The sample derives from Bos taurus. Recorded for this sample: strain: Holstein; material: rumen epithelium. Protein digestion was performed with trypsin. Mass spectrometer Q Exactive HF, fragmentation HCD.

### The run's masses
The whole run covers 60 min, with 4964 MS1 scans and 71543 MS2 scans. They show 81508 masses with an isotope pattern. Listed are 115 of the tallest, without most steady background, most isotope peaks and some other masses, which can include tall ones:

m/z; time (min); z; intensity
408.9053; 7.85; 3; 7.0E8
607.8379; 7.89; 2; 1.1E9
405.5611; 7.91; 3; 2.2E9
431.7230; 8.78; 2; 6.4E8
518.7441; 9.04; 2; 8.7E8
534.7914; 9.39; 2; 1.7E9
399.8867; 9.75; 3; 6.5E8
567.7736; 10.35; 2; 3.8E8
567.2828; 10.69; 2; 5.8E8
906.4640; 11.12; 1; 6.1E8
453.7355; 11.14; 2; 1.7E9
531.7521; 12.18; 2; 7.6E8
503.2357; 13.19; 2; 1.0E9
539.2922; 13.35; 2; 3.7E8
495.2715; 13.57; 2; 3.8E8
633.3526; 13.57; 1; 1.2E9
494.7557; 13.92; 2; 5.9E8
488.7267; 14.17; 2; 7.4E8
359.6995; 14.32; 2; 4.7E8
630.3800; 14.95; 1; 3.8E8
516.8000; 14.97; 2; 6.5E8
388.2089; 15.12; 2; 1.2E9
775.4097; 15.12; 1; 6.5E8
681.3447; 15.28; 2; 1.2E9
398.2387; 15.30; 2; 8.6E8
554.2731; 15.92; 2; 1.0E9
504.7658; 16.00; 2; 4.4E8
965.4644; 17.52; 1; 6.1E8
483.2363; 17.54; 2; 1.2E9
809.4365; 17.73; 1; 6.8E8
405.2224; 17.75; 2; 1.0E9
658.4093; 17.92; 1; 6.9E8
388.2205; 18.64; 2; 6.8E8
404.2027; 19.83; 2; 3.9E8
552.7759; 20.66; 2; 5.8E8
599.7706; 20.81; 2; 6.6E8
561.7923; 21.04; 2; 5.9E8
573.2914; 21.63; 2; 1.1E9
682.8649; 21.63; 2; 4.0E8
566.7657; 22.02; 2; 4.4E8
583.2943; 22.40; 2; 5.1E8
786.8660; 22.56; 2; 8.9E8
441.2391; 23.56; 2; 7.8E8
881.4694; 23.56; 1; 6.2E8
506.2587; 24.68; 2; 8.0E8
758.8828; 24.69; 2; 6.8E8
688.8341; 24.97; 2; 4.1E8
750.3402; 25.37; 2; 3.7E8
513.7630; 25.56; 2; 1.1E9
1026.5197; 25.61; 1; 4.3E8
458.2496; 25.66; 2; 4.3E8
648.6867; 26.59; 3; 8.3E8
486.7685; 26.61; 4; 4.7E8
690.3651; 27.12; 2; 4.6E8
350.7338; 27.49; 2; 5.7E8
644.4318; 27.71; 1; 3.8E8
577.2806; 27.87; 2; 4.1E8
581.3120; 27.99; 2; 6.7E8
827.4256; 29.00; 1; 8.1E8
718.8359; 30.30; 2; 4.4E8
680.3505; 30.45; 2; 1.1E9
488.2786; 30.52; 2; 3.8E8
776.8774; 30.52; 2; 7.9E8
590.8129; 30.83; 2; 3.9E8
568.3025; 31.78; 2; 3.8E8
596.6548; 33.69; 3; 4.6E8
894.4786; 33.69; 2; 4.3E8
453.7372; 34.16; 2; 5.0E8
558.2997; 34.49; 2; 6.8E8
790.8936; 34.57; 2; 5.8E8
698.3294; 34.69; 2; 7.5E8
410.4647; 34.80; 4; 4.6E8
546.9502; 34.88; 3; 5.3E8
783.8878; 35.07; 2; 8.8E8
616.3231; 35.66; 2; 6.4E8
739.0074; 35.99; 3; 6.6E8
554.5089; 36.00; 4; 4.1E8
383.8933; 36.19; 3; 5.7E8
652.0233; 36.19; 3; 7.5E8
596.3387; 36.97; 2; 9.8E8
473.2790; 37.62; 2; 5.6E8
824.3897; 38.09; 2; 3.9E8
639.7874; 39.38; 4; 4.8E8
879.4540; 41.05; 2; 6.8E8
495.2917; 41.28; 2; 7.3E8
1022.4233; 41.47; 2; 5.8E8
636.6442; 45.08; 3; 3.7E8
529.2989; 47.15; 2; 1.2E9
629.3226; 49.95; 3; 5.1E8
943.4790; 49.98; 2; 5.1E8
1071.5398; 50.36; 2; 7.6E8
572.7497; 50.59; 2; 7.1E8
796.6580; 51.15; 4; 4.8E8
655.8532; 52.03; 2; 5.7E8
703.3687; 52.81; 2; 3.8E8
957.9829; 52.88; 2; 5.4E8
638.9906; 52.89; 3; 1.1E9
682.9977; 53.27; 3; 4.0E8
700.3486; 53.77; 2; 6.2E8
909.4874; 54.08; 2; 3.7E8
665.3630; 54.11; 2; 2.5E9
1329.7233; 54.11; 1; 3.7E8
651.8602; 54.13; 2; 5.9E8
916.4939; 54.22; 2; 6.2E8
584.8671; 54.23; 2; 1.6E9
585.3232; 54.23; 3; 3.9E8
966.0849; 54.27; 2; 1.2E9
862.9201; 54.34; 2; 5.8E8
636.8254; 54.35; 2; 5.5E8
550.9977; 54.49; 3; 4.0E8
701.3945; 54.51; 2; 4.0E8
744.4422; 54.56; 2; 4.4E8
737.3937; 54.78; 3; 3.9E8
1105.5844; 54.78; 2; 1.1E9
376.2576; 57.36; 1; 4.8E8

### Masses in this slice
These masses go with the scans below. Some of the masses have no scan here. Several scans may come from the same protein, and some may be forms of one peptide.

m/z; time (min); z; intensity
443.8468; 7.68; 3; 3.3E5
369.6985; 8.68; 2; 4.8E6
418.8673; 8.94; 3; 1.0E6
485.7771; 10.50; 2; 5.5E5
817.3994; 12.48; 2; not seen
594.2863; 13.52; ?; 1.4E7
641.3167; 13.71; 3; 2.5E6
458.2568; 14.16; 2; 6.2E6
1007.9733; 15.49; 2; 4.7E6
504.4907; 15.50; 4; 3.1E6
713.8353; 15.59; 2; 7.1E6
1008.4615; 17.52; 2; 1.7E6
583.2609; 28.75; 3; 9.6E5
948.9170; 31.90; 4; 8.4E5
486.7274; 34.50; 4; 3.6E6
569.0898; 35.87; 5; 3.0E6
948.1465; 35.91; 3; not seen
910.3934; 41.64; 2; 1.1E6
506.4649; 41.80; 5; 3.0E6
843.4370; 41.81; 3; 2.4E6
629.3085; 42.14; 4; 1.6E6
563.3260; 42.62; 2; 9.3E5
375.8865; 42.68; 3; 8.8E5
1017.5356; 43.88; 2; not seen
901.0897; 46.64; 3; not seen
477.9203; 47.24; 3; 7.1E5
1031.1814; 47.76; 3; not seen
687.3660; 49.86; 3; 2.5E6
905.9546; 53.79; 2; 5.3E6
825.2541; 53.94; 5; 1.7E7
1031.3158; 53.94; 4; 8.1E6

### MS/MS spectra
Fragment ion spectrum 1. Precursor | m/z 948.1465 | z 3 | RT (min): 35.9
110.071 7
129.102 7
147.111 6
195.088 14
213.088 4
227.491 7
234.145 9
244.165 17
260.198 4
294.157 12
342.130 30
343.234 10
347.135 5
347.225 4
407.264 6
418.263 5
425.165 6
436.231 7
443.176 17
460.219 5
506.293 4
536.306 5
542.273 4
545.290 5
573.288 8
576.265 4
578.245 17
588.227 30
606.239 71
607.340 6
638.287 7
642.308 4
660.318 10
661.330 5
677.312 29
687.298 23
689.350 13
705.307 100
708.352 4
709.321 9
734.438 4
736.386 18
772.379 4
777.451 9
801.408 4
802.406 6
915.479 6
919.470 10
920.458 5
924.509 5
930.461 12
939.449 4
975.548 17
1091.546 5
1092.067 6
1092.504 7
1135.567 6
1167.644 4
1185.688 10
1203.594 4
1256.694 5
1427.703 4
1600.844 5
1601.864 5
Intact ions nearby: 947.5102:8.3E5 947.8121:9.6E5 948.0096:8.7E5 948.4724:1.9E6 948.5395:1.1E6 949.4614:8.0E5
Peak annotations: 110.071 (imm H), 129.102 (y1-H2O), 147.111 (y1), 234.145 (y2), 347.225 (y3), 418.263 (y4), 436.231 (b4), 545.290 (a5), 573.288 (b5), 642.308 (b6-H2O), 660.318 (b6), 772.379 (b14^2), 777.451 (y7), 924.509 (y8), 1091.546 (y19^2), 1167.644 (y10), 1203.594 (y21^2), 1427.703 (y12)
Call: GQLHHSPGEETKLEMDKFPYVALSK with an M+1 precursor [fairly confident]

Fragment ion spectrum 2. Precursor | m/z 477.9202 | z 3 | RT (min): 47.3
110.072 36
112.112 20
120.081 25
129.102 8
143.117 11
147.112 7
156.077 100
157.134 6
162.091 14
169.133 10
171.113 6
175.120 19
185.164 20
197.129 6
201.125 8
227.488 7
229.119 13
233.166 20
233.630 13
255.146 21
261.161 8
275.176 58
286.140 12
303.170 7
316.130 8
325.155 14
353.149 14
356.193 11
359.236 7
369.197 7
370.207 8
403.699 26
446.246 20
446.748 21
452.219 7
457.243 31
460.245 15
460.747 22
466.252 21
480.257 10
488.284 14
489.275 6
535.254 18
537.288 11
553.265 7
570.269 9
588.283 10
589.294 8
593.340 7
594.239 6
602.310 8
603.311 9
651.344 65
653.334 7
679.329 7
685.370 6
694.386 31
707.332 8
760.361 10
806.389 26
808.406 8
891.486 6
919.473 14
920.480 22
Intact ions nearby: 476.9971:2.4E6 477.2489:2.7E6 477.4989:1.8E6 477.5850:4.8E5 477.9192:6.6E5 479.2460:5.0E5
Peak annotations: none made
Call: unidentified

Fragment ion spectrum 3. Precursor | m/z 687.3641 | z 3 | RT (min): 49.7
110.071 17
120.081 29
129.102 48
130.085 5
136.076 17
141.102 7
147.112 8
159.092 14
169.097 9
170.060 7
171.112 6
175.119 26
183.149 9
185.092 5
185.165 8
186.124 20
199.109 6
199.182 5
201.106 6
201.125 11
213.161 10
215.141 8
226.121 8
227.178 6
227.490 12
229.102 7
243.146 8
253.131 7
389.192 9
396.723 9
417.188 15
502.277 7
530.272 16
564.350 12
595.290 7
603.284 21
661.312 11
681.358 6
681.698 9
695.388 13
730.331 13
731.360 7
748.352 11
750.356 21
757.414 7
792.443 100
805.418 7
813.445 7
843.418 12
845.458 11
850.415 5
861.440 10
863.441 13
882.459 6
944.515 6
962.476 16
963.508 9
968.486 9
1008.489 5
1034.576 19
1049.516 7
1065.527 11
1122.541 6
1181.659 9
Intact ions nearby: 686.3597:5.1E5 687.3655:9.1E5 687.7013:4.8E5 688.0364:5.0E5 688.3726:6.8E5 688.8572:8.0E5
Peak annotations: 110.071 (imm H), 120.081 (imm F), 136.076 (imm Y), 141.102 (int PA-CO), 169.097 (int PA), 175.119 (y1), 186.124 (int GK), 199.109 (a2), 201.106 (int PM-CO), 201.125 (int SL), 229.102 (int PM), 243.146 (int GGK), 396.723 (y6^2), 417.188 (b4-H2O), 530.272 (b5-H2O), 564.350 (y4), 661.312 (b6-H2O), 681.358 (precursor-H2O^3), 681.698 (precursor-NH3^3), 695.388 (y5), 748.352 (b7-H2O), 792.443 (y6), 805.418 (b15^2), 813.445 (y14^2), 861.440 (b8-H2O), 1008.489 (b9-H2O), 1034.576 (y9), 1065.527 (b10-H2O), 1122.541 (b11-H2O), 1181.659 (y10)
Call: EPAHLMSLFGGKPMIIYR [fairly confident]

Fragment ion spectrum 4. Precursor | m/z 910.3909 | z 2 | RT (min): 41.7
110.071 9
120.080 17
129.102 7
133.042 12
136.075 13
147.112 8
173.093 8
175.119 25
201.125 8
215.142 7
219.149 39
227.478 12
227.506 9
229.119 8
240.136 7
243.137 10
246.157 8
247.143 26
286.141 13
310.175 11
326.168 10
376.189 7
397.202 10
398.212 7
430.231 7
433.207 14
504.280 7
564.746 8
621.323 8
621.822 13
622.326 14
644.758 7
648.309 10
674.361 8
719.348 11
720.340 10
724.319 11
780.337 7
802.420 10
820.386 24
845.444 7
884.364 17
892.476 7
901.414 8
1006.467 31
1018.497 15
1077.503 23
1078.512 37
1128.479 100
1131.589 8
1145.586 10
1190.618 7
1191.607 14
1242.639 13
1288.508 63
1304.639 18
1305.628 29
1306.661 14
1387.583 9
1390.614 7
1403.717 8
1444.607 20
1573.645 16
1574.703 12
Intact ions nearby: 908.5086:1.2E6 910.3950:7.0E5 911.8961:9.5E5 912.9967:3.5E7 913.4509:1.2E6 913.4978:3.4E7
Peak annotations: 120.080 (imm F), 133.042 (imm C(cam)), 136.075 (imm Y), 175.119 (y1), 201.125 (int VE-CO), 219.149 (a2), 229.119 (int VE), 246.157 (y2), 247.143 (b2), 286.141 (int VEG), 376.189 (b3), 433.207 (b4), 564.746 (y9^2), 644.758 (y10^2), 724.319 (y6), 884.364 (y7), 1128.479 (y9), 1288.508 (y10), 1387.583 (y11), 1444.607 (y12), 1573.645 (y13)
Call: FVEGVC[Carbamidomethyl]PFC[Carbamidomethyl]GYEEAR [confident]

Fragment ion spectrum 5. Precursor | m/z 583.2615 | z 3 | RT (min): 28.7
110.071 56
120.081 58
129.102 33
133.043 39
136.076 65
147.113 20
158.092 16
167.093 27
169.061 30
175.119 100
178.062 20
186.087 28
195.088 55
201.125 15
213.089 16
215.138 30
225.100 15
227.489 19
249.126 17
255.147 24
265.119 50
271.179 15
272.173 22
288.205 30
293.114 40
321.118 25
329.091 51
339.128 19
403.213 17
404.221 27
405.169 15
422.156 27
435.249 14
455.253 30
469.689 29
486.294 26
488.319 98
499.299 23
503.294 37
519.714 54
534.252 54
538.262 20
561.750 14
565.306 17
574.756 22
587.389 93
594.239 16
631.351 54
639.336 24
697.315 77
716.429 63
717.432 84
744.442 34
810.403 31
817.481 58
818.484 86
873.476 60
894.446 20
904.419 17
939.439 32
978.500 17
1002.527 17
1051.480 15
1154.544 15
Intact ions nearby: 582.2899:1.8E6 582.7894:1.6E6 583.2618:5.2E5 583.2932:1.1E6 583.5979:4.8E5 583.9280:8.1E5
Peak annotations: 110.071 (imm H), 120.081 (imm F), 136.076 (imm Y), 158.092 (y1-NH3), 167.093 (a2), 175.119 (y1), 195.088 (b2), 255.147 (y2-NH3), 272.173 (y2), 403.213 (y3), 405.169 (b7^2), 469.689 (b8^2), 534.252 (y4), 594.239 (b5), 697.315 (y5), 810.403 (y6), 939.439 (y7), 1154.544 (y9)
Call: GHFDHSQELYMMPR [confident]
Probably co-isolated: EGC[Carbamidomethyl]TEVSLLR, 2+, precursor 582.29. Ions: 288.205 (y2), 488.319 (y4), 587.389 (y5), 716.429 (y6), 817.481 (y7)

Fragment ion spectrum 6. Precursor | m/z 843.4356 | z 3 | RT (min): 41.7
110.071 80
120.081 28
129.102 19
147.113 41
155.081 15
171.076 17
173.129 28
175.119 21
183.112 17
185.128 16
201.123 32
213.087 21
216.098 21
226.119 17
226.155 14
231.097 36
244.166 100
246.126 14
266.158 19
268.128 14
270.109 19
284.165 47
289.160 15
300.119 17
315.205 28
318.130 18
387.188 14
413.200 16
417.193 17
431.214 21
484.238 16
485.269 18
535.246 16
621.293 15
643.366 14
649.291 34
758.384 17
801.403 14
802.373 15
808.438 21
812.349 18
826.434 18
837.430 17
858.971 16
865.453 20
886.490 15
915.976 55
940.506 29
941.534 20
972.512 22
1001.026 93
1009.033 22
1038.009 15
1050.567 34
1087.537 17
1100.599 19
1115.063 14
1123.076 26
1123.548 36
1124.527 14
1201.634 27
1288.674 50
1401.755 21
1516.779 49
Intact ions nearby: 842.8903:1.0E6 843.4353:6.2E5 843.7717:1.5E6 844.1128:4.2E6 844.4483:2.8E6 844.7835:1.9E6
Peak annotations: 110.071 (imm H), 120.081 (imm F), 129.102 (y1-H2O), 147.113 (y1), 155.081 (b2), 266.158 (y2-H2O), 270.109 (b3), 621.293 (a6), 649.291 (b6), 808.438 (y14^2), 812.349 (b7), 837.430 (precursor-H2O^3), 858.971 (y15^2), 940.506 (y16^2), 1009.033 (y17^2), 1038.009 (b18^2), 1087.537 (b19^2), 1123.076 (b20^2)
Call: GPDELHYTYLDTFGRPVIVAHK [fairly confident]
Probably co-isolated: ISTEVGITNVDLSTVDKDQSIAPK, 3+, precursor 844.11. Ions: 201.123 (b2), 244.166 (y2), 431.214 (b4), 886.490 (y8), 1201.634 (y11), 1288.674 (y12), 1401.755 (y13), 1516.779 (y14)

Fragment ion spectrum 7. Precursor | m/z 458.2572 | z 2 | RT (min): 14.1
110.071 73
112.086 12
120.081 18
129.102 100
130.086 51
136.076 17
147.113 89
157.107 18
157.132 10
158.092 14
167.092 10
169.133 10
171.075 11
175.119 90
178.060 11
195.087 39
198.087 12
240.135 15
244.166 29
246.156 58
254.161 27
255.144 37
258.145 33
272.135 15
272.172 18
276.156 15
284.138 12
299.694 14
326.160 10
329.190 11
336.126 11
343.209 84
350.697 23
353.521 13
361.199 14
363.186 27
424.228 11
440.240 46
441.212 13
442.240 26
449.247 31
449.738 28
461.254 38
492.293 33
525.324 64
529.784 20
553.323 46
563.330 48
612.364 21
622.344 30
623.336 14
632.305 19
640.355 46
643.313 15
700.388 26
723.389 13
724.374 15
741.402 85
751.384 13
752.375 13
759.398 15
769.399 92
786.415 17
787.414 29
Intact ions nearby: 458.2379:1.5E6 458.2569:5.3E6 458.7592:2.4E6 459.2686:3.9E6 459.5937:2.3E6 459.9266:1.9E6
Peak annotations: 112.086 (imm R-NH3), 129.102 (y1-H2O), 130.086 (y1-NH3), 147.113 (y1), 254.161 (b2), 258.145 (y2-H2O), 276.156 (y2), 440.240 (b3), 449.247 (precursor-H2O^2), 449.738 (precursor-NH3^2), 612.364 (a5), 622.344 (b5-H2O), 623.336 (b5-NH3), 640.355 (b5), 741.402 (a6), 751.384 (b6-H2O), 752.375 (b6-NH3), 759.398 (y6), 769.399 (b6)
Call: RPWSLEK [tentative]; RPWLSEK [tentative]
The peaks leave doubt about the order of one residue pair.

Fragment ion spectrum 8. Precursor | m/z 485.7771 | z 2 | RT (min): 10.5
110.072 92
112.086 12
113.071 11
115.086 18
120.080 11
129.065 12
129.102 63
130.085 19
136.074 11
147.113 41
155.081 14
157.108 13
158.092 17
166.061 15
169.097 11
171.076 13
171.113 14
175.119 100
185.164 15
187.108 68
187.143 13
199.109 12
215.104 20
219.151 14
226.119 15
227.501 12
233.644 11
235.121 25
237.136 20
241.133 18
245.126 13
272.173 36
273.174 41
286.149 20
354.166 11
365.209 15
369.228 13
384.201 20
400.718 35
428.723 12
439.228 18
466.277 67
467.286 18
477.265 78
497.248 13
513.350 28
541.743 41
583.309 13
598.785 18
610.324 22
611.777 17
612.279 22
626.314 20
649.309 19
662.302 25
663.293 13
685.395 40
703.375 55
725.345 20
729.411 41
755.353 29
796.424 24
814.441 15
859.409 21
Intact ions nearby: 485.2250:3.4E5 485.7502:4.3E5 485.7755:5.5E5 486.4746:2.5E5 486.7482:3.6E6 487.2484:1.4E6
Peak annotations: 112.086 (imm R-NH3), 157.108 (y1-H2O), 158.092 (y1-NH3), 175.119 (y1), 245.126 (y2-NH3), 286.149 (b2), 477.265 (precursor-NH3^2), 497.248 (b4), 610.324 (b5), 685.395 (y6), 796.424 (b7), 814.441 (y7)
Call: REPNLVSR [confident]

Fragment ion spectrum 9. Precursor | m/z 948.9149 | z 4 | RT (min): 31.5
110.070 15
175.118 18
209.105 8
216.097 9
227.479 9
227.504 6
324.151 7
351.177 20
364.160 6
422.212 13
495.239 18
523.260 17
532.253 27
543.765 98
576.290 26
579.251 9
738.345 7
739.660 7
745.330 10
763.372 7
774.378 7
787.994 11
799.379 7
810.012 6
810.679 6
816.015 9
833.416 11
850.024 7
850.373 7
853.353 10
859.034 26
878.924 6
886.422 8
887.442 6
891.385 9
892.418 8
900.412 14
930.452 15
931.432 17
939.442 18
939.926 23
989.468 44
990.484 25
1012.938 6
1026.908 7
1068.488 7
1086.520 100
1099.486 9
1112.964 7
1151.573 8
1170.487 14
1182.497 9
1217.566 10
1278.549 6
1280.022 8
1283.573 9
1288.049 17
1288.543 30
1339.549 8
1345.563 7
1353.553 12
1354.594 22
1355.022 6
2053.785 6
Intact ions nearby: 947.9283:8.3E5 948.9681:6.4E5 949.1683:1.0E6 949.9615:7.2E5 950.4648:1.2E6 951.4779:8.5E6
Peak annotations: 110.070 (imm H), 209.105 (int HA), 216.097 (int SQ), 324.151 (int PPE), 351.177 (b3), 364.160 (y3), 422.212 (b4), 495.239 (y9^2), 523.260 (b5), 543.765 (y10^2), 579.251 (y5), 739.660 (b20^3), 763.372 (y7), 816.015 (b22^3), 859.034 (b23^3), 892.418 (y8), 989.468 (y9), 1086.520 (y10), 1217.566 (y11), 1278.549 (y22^2), 1288.049 (b23^2), 1288.543 (b23^2+i), 1353.553 (b24^2)
Call: VNHATPSASYAHSADRDWYSDNEMPPEALSQGC[Carbamidomethyl]K with an M+1 precursor [fairly confident]

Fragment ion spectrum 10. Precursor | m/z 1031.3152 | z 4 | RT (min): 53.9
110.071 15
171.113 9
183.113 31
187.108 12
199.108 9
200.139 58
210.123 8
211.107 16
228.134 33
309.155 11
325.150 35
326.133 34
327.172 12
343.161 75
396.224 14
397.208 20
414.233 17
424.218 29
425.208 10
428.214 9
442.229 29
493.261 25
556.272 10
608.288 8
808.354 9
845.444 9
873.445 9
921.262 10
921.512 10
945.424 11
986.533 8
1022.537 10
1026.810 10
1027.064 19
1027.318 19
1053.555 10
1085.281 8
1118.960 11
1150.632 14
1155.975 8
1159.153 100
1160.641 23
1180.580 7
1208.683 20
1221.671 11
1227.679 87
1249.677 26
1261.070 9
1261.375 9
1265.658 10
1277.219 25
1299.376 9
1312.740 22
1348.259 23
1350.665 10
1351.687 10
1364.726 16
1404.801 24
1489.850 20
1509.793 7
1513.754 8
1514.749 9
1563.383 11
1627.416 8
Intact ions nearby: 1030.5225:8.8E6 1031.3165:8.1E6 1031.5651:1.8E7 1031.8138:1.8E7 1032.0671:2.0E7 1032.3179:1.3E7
Peak annotations: 110.071 (imm H), 171.113 (int GI), 199.108 (int PT), 200.139 (a2), 210.123 (b2-H2O), 211.107 (b2-NH3), 228.134 (b2), 325.150 (b3-H2O), 326.133 (b3-NH3), 343.161 (b3), 414.233 (a4), 424.218 (b4-H2O), 425.208 (b4-NH3), 428.214 (int PTQT), 442.229 (b4), 493.261 (y5), 556.272 (int PTQTGA), 608.288 (y6), 808.354 (y8), 845.444 (b17-NH3^2), 945.424 (y9), 1026.810 (precursor-H2O^4), 1027.064 (precursor-NH3^4), 1027.318 (precursor-NH3^4+i), 1085.281 (y32^3), 1118.960 (y33^3), 1150.632 (y22-NH3^2), 1159.153 (y22^2), 1208.683 (y23^2), 1227.679 (y36^3), 1277.219 (y24^2), 1312.740 (y25^2), 1348.259 (y26^2), 1404.801 (y27^2), 1489.850 (y29^2), 1509.793 (y15), 1563.383 (y30^2), 1627.416 (y32^2)
Call: QVDVPTQTGAFGILAAHVPTLQVLRPGLVVVHAEDGTTSK [fairly confident]

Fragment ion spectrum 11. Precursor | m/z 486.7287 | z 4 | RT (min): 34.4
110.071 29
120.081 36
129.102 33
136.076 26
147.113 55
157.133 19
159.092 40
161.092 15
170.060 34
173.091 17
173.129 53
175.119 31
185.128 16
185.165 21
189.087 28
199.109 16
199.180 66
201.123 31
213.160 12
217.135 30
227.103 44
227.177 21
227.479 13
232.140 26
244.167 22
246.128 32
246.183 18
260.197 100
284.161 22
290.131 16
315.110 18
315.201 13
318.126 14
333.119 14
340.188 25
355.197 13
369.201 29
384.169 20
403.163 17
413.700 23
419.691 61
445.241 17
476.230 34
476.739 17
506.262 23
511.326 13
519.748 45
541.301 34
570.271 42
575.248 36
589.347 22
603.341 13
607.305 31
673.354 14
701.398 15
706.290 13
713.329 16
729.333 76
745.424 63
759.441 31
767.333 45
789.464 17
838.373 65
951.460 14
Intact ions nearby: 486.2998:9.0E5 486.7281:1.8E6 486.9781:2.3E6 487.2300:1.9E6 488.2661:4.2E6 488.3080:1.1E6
Peak annotations: 110.071 (imm H), 173.091 (b2), 175.119 (y1), 232.140 (y2), 315.110 (b3-H2O), 333.119 (b3), 369.201 (y3), 384.169 (y6^2), 403.163 (int C[Carbamidomethyl]IE), 419.691 (y7^2), 476.230 (y8^2), 506.262 (y4), 519.748 (y9^2), 570.271 (y10^2), 575.248 (b5), 607.305 (y5), 706.290 (b6), 767.333 (y6), 838.373 (y7), 951.460 (y8)
Call: ATC[Carbamidomethyl]IEMVTSLAC[Carbamidomethyl]THHGR [confident]

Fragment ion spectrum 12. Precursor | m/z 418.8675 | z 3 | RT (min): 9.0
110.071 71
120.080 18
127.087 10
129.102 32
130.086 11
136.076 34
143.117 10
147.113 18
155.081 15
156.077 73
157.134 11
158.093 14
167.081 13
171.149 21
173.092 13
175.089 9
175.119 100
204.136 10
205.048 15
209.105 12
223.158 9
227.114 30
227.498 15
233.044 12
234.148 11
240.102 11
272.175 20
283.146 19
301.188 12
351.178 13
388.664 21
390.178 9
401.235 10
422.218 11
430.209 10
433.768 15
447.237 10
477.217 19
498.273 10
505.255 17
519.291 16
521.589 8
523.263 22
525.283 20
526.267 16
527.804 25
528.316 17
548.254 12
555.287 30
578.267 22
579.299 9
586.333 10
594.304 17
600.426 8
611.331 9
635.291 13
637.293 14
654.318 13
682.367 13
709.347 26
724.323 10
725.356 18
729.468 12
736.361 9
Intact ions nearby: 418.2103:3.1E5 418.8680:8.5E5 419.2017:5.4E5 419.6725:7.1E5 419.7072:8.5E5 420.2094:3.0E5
Peak annotations: 110.071 (imm H), 136.076 (imm Y), 156.077 (y1), 209.105 (y2-H2O), 227.114 (y2), 351.178 (b3), 390.178 (y3), 422.218 (b4), 477.217 (y4), 505.255 (b5-H2O), 523.263 (b5), 548.254 (y5), 578.267 (y11^2), 635.291 (y6)
Call: VNHATPSASYAH [confident]

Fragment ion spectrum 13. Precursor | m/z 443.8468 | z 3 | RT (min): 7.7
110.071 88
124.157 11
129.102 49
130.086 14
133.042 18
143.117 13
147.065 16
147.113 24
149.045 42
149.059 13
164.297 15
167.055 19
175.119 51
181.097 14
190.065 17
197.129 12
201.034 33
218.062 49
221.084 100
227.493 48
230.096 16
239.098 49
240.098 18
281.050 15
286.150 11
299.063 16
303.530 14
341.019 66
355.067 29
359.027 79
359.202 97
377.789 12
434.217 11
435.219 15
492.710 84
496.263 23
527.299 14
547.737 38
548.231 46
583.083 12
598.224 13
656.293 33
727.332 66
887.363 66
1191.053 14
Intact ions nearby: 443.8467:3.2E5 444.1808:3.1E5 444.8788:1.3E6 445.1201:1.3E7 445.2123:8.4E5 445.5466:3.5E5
Peak annotations: 110.071 (imm H), 133.042 (imm C(cam)), 175.119 (y1), 190.065 (a2), 218.062 (b2), 359.202 (y3), 492.710 (y8^2), 496.263 (y4), 547.737 (y9-H2O^2), 548.231 (y9-NH3^2), 656.293 (y5), 727.332 (y6), 887.363 (y7)
Call: GC[Carbamidomethyl]QPC[Carbamidomethyl]AC[Carbamidomethyl]HPSR [confident]

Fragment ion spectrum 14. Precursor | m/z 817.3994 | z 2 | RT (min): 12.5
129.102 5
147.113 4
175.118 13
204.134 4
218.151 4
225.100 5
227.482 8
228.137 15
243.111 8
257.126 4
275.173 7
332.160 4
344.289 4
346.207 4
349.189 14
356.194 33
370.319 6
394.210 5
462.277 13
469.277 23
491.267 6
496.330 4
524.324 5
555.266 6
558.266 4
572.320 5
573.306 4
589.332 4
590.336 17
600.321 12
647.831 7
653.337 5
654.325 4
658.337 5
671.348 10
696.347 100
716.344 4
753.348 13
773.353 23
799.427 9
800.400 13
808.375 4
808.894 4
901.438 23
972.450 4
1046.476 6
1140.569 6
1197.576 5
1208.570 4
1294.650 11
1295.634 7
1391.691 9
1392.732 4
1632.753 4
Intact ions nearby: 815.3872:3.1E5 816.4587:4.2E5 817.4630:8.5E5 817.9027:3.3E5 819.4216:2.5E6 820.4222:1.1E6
Peak annotations: 129.102 (y1-H2O), 147.113 (y1), 204.134 (y2), 225.100 (b2-H2O), 243.111 (b2), 275.173 (y3), 346.207 (y4), 349.189 (int PPGP), 394.210 (int PGPAA), 647.831 (y16^2), 696.347 (y17^2), 716.344 (b8-NH3), 808.894 (precursor-NH3^2), 901.438 (b10), 1140.569 (y14), 1197.576 (y15), 1294.650 (y16), 1391.691 (y17)
Call: QNPPGPAAPAGGTGDAAGK [confident]

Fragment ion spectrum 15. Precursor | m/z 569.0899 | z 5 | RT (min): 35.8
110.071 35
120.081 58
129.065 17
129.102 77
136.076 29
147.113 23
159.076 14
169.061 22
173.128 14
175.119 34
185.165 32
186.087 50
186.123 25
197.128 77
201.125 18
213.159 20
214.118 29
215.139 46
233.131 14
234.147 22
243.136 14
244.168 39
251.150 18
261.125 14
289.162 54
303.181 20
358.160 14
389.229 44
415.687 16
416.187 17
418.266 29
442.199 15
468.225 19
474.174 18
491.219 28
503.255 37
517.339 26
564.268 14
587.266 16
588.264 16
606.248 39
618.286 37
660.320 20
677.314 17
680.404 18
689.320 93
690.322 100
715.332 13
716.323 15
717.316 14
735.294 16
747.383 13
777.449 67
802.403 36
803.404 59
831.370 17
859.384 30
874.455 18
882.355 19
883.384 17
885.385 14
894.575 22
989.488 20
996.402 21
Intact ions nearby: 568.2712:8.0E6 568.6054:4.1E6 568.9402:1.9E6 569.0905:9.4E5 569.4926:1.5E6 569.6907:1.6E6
Peak annotations: 110.071 (imm H), 120.081 (imm F), 129.102 (y1-H2O), 136.076 (imm Y), 147.113 (y1), 169.061 (b2-NH3), 186.087 (b2), 201.125 (y4-NH3^2), 234.147 (y2), 358.160 (b10^3), 389.229 (y7^2), 418.266 (y4), 517.339 (y5), 587.266 (b11^2), 660.320 (b6), 680.404 (y6), 777.449 (y7)
Call: GQLHHSPGEETKLEMDKFPYVALSK [fairly confident]

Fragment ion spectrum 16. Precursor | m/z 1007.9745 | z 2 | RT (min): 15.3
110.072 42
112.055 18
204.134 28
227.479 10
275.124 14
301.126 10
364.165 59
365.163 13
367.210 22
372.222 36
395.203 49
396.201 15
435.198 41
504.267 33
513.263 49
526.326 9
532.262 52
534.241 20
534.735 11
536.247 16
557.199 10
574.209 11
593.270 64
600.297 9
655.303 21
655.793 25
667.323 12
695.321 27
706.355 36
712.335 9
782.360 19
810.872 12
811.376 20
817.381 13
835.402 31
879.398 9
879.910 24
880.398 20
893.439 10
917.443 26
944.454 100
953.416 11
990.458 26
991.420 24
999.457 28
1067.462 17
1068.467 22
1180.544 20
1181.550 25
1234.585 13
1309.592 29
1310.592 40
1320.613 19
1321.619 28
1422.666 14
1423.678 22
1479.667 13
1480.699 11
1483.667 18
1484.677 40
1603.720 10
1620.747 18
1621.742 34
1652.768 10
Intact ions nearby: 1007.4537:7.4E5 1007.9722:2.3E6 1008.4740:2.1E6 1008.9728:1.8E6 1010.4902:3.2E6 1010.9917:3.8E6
Peak annotations: 110.072 (imm H), 204.134 (y2), 275.124 (int HH), 301.126 (int HY), 364.165 (y3), 367.210 (a4), 395.203 (b4), 435.198 (y4), 504.267 (a5), 532.262 (b5), 534.241 (b10^2), 536.247 (y5), 593.270 (y6), 655.303 (b12^2), 695.321 (b6), 706.355 (y7), 782.360 (b7), 810.872 (y15^2), 811.376 (y15^2+i), 817.381 (y8-H2O), 835.402 (y8), 879.398 (y16^2), 953.416 (b9), 999.457 (precursor-NH3^2), 1067.462 (b10), 1068.467 (b10+i), 1180.544 (b11), 1181.550 (b11+i), 1309.592 (b12), 1310.592 (b12+i), 1320.613 (y13), 1321.619 (y13+i), 1422.666 (b13), 1423.678 (b13+i), 1483.667 (y14), 1603.720 (y15-NH3), 1620.747 (y15), 1621.742 (y15+i)
Call: TGVHHYSGNNIELGTAC[Carbamidomethyl]GK [confident]

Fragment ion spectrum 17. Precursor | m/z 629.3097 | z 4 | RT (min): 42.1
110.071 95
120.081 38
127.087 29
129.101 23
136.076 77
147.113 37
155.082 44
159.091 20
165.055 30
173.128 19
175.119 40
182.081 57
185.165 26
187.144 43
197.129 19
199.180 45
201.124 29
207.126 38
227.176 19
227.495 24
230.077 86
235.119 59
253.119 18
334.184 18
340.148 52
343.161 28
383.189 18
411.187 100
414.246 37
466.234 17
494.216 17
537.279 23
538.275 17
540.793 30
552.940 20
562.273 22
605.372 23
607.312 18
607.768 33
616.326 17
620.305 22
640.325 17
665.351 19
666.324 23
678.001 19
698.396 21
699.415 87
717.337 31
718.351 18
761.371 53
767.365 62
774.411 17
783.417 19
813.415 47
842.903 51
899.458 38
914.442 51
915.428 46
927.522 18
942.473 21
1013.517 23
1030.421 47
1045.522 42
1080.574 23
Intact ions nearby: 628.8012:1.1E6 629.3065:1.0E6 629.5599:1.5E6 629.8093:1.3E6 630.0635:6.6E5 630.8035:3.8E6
Peak annotations: 110.071 (imm H), 127.087 (a2), 136.076 (imm Y), 155.082 (b2), 182.081 (y1), 253.119 (y2), 334.184 (int PHV), 494.216 (b5), 562.273 (b15^3), 640.325 (b12^2), 678.001 (b18^3), 717.337 (y6), 761.371 (b14^2), 842.903 (b15^2), 899.458 (b16^2), 1013.517 (b10)
Call: GPMAHLLHGVHEQNYIPHVMAY [confident]

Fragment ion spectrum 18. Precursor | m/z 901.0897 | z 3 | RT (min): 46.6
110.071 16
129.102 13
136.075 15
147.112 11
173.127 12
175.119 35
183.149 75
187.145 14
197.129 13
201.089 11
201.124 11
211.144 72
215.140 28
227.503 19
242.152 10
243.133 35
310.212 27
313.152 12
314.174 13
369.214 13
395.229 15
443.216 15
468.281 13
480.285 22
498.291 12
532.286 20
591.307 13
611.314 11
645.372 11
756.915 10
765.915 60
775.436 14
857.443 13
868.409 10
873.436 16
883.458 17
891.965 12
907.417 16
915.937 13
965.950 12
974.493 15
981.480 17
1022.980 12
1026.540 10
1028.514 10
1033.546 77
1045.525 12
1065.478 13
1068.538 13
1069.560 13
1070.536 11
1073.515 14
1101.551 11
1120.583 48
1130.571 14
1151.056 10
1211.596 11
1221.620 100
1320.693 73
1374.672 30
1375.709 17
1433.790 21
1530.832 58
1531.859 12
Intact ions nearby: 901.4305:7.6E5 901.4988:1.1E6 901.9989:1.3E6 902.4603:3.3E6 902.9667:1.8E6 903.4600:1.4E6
Peak annotations: 110.071 (imm H), 175.119 (y1), 215.140 (a2), 243.133 (b2), 314.174 (b3), 443.216 (b4), 591.307 (y5), 775.436 (y7), 907.417 (y16-NH3^2), 915.937 (y16^2), 981.480 (b9-H2O), 1022.980 (y18^2), 1026.540 (y9), 1073.515 (y19^2), 1211.596 (y11)
Call: LEAELTDVQDDNFNANHALSSLER [fairly confident]

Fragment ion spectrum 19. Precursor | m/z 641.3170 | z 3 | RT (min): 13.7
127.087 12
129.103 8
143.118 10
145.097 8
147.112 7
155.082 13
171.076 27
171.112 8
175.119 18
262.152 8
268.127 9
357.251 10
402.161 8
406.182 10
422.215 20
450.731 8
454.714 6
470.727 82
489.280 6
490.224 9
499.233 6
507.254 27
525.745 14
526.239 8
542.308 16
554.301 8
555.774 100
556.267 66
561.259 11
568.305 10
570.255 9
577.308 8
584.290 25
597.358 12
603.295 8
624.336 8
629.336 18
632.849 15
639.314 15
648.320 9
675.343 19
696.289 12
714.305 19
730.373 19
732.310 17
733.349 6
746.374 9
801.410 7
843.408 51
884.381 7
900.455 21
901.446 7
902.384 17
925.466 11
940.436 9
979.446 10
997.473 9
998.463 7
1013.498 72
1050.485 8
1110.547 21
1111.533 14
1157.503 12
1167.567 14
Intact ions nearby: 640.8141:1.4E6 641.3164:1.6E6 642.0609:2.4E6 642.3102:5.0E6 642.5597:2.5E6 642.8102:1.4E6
Peak annotations: 175.119 (y1), 406.182 (b7^2), 454.714 (b8^2), 490.224 (b9^2), 525.745 (b10^2), 542.308 (y6), 561.259 (b11^2), 629.336 (y7), 696.289 (b6-H2O), 714.305 (b6), 801.410 (y9), 979.446 (b9), 1050.485 (b10)
Call: RPEDESPPAAAATSGAAPAR [confident]

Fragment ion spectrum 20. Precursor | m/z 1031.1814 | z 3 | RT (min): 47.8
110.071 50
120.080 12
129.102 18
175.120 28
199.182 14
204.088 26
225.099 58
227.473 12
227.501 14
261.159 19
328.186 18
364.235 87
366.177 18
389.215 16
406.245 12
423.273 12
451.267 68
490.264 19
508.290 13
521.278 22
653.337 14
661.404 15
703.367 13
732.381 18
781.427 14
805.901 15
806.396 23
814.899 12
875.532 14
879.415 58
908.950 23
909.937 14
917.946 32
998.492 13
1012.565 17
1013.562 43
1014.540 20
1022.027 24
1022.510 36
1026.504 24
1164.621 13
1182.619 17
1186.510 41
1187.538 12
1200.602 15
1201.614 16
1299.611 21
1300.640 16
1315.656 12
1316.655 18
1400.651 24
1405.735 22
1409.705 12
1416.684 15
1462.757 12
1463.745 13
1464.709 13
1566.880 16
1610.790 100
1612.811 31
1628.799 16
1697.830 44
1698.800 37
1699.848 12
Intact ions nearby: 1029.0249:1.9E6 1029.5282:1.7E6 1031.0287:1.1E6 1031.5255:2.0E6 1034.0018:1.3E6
Peak annotations: 110.071 (imm H), 120.080 (imm F), 129.102 (y1-H2O), 508.290 (b4), 521.278 (y4), 703.367 (b14^2), 781.427 (y6), 1182.619 (y10-H2O), 1200.602 (y10), 1201.614 (y10+i), 1315.656 (y11), 1316.655 (y11+i), 1405.735 (b14), 1416.684 (y12), 1462.757 (b15)
Call: LKHEGPGVLSMANAGPNTN[Deamidated]GSQFFIC[Carbamidomethyl]TIK with an M+2 precursor [fairly confident]

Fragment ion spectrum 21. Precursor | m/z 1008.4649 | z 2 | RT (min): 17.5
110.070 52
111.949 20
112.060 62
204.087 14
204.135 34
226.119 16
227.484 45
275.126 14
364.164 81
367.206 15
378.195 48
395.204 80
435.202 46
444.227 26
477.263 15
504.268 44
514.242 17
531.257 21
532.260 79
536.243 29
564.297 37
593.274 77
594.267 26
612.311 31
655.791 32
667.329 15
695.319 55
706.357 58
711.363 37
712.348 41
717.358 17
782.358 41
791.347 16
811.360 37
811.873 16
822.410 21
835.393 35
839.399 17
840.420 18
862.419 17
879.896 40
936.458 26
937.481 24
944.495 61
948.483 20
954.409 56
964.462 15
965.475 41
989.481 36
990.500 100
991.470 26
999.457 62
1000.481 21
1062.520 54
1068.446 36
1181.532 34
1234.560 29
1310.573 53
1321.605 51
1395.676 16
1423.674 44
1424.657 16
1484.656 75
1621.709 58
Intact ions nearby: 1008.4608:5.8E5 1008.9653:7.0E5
Against scan 16, the neutral mass is about 0.98 Da heavier. Recurring here: scan 16's b7, y2, y3, y4, y5, y6, y7 and y8. Shifted by that mass, divided by the ion's charge: that scan's b9 to 954.409, b10 to 1068.446, b11 to 1181.532, b12 to 1310.573, b12^2 to 655.791.
Peak annotations: 110.070 (imm H), 204.135 (y2), 275.126 (int HH), 364.164 (y3), 367.206 (a4), 395.204 (b4), 435.202 (y4), 504.268 (a5), 514.242 (b5-H2O), 532.260 (b5), 536.243 (y5), 593.274 (y6), 655.791 (b12^2), 667.329 (a6), 695.319 (b6), 706.357 (y7), 782.358 (b7), 811.360 (y15^2), 835.393 (y8), 879.896 (y16^2), 948.483 (y9), 954.409 (b9), 999.457 (precursor-H2O^2), 1062.520 (y10), 1068.446 (b10), 1181.532 (b11), 1234.560 (y12), 1310.573 (b12), 1321.605 (y13), 1423.674 (b13), 1484.656 (y14), 1621.709 (y15)
Call: TGVHHYSGN[Deamidated]NIELGTAC[Carbamidomethyl]GK [fairly confident]

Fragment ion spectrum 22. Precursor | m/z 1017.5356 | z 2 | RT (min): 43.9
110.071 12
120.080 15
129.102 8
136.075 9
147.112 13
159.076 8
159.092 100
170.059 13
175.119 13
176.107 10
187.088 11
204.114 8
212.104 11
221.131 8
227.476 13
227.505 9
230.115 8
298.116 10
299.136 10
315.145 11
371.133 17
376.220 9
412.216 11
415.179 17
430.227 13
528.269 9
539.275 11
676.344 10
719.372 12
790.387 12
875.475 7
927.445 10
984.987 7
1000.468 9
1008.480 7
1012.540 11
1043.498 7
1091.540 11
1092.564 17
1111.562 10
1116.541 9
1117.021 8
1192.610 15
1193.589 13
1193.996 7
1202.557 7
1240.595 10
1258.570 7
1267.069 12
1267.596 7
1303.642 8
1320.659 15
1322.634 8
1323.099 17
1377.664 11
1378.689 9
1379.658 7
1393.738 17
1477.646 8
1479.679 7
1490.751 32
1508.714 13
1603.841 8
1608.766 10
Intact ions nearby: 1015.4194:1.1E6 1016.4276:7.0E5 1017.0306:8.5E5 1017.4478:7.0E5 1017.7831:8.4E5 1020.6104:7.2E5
Peak annotations: 129.102 (y1-H2O), 147.112 (y1), 412.216 (b5-H2O), 430.227 (b5), 719.372 (y6), 875.475 (y8), 1012.540 (b11-NH3), 1091.540 (y10), 1192.610 (y11), 1303.642 (y12-NH3), 1320.659 (y12), 1490.751 (y14), 1603.841 (y15)
Call: LGSTAIGIQTSEGVC[Carbamidomethyl]LAVEK with an M+1 precursor [fairly confident]

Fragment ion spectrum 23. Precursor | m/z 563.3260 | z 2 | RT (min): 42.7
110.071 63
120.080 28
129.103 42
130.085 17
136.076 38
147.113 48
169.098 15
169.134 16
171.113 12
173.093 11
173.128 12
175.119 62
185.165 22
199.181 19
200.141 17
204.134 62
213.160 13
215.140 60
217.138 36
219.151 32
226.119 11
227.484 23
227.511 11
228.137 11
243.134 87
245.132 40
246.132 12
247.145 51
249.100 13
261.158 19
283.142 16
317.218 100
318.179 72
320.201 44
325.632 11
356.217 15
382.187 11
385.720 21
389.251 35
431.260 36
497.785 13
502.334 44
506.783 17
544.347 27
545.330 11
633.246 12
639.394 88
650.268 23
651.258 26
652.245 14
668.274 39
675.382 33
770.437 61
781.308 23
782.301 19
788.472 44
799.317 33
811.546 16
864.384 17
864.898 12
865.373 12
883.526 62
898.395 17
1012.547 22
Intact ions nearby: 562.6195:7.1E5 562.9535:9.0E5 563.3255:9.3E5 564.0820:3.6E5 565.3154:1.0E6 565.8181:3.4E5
Peak annotations: 110.071 (imm H), 175.119 (y1), 215.140 (a2), 243.134 (b2), 320.201 (y5^2), 356.217 (b3), 385.720 (y6^2), 389.251 (y3), 497.785 (y8-H2O^2), 502.334 (y4), 506.783 (y8^2), 639.394 (y5), 770.437 (y6), 883.526 (y7)
Call: LELMHILTR [confident]
Probably co-isolated: QHSNSNMVIMLIGNK, 3+, precursor 562.62. Ions: 147.113 (y1), 261.158 (y2), 318.179 (y3), 431.260 (y4), 544.347 (y5), 668.274 (b6), 675.382 (y6), 788.472 (y7), 799.317 (b7)

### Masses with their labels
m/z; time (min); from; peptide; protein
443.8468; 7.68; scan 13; GC[Carbamidomethyl]QPC[Carbamidomethyl]AC[Carbamidomethyl]HPSR; LAMB2
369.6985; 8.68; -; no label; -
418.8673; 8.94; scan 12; VNHATPSASYAH; ALPL
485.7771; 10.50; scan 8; REPNLVSR; ALDH16A1
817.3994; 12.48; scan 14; QNPPGPAAPAGGTGDAAGK; PAWR
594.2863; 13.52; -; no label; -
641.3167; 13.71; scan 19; RPEDESPPAAAATSGAAPAR; PAWR
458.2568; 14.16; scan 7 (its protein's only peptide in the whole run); RPWSLEK (uncertain); Spt20-like SEP domain-containing protein (E1BNS4), if the peptide is right (rests on one peptide)
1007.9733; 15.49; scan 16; TGVHHYSGNNIELGTAC[Carbamidomethyl]GK; RPL30
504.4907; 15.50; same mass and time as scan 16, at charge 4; TGVHHYSGNNIELGTAC[Carbamidomethyl]GK; RPL30
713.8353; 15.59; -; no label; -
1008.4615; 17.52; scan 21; TGVHHYSGN[Deamidated]NIELGTAC[Carbamidomethyl]GK; RPL30
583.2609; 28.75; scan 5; GHFDHSQELYMMPR; SURF1
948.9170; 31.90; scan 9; VNHATPSASYAHSADRDWYSDNEMPPEALSQGC[Carbamidomethyl]K with an M+1 precursor; ALPL
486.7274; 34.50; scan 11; ATC[Carbamidomethyl]IEMVTSLAC[Carbamidomethyl]THHGR; PSMD5
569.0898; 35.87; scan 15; GQLHHSPGEETKLEMDKFPYVALSK; ALPL
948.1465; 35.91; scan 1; GQLHHSPGEETKLEMDKFPYVALSK with an M+1 precursor; ALPL
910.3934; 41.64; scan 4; FVEGVC[Carbamidomethyl]PFC[Carbamidomethyl]GYEEAR; MARS1
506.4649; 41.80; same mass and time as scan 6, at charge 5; GPDELHYTYLDTFGRPVIVAHK; RPN1
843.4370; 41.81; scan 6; GPDELHYTYLDTFGRPVIVAHK; RPN1
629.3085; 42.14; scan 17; GPMAHLLHGVHEQNYIPHVMAY; ALPL
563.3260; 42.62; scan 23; LELMHILTR; CASP3
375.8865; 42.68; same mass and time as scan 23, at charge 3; LELMHILTR; CASP3
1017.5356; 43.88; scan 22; LGSTAIGIQTSEGVC[Carbamidomethyl]LAVEK with an M+1 precursor; -
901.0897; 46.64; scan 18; LEAELTDVQDDNFNANHALSSLER; LAMB2
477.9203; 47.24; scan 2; no label; -
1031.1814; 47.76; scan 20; LKHEGPGVLSMANAGPNTN[Deamidated]GSQFFIC[Carbamidomethyl]TIK with an M+2 precursor; PPIF
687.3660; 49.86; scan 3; EPAHLMSLFGGKPMIIYR; GSN
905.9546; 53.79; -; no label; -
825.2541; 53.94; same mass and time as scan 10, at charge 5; QVDVPTQTGAFGILAAHVPTLQVLRPGLVVVHAEDGTTSK; ATP5F1D
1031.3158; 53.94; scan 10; QVDVPTQTGAFGILAAHVPTLQVLRPGLVVVHAEDGTTSK; ATP5F1D

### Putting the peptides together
- Scans 1, 9, 12, 15 and 17: 4 peptides of Alkaline phosphatase, tissue-nonspecific isozyme (ALPL, P09487). These scans cover residues 75-99, 169-202 and 465-486 of its 524 residues.
- Scans 13 and 18: 2 peptides of Laminin subunit beta-2 (LAMB2, E1BDK6). These scans cover residues 1095-1105 and 1283-1306 of its 1802 residues.
- Scans 14 and 19: 2 peptides of Pro-apoptotic WT1 regulator (PAWR, A0AAA9SBK0). These scans cover residues 32-50 and 108-127 of its 367 residues.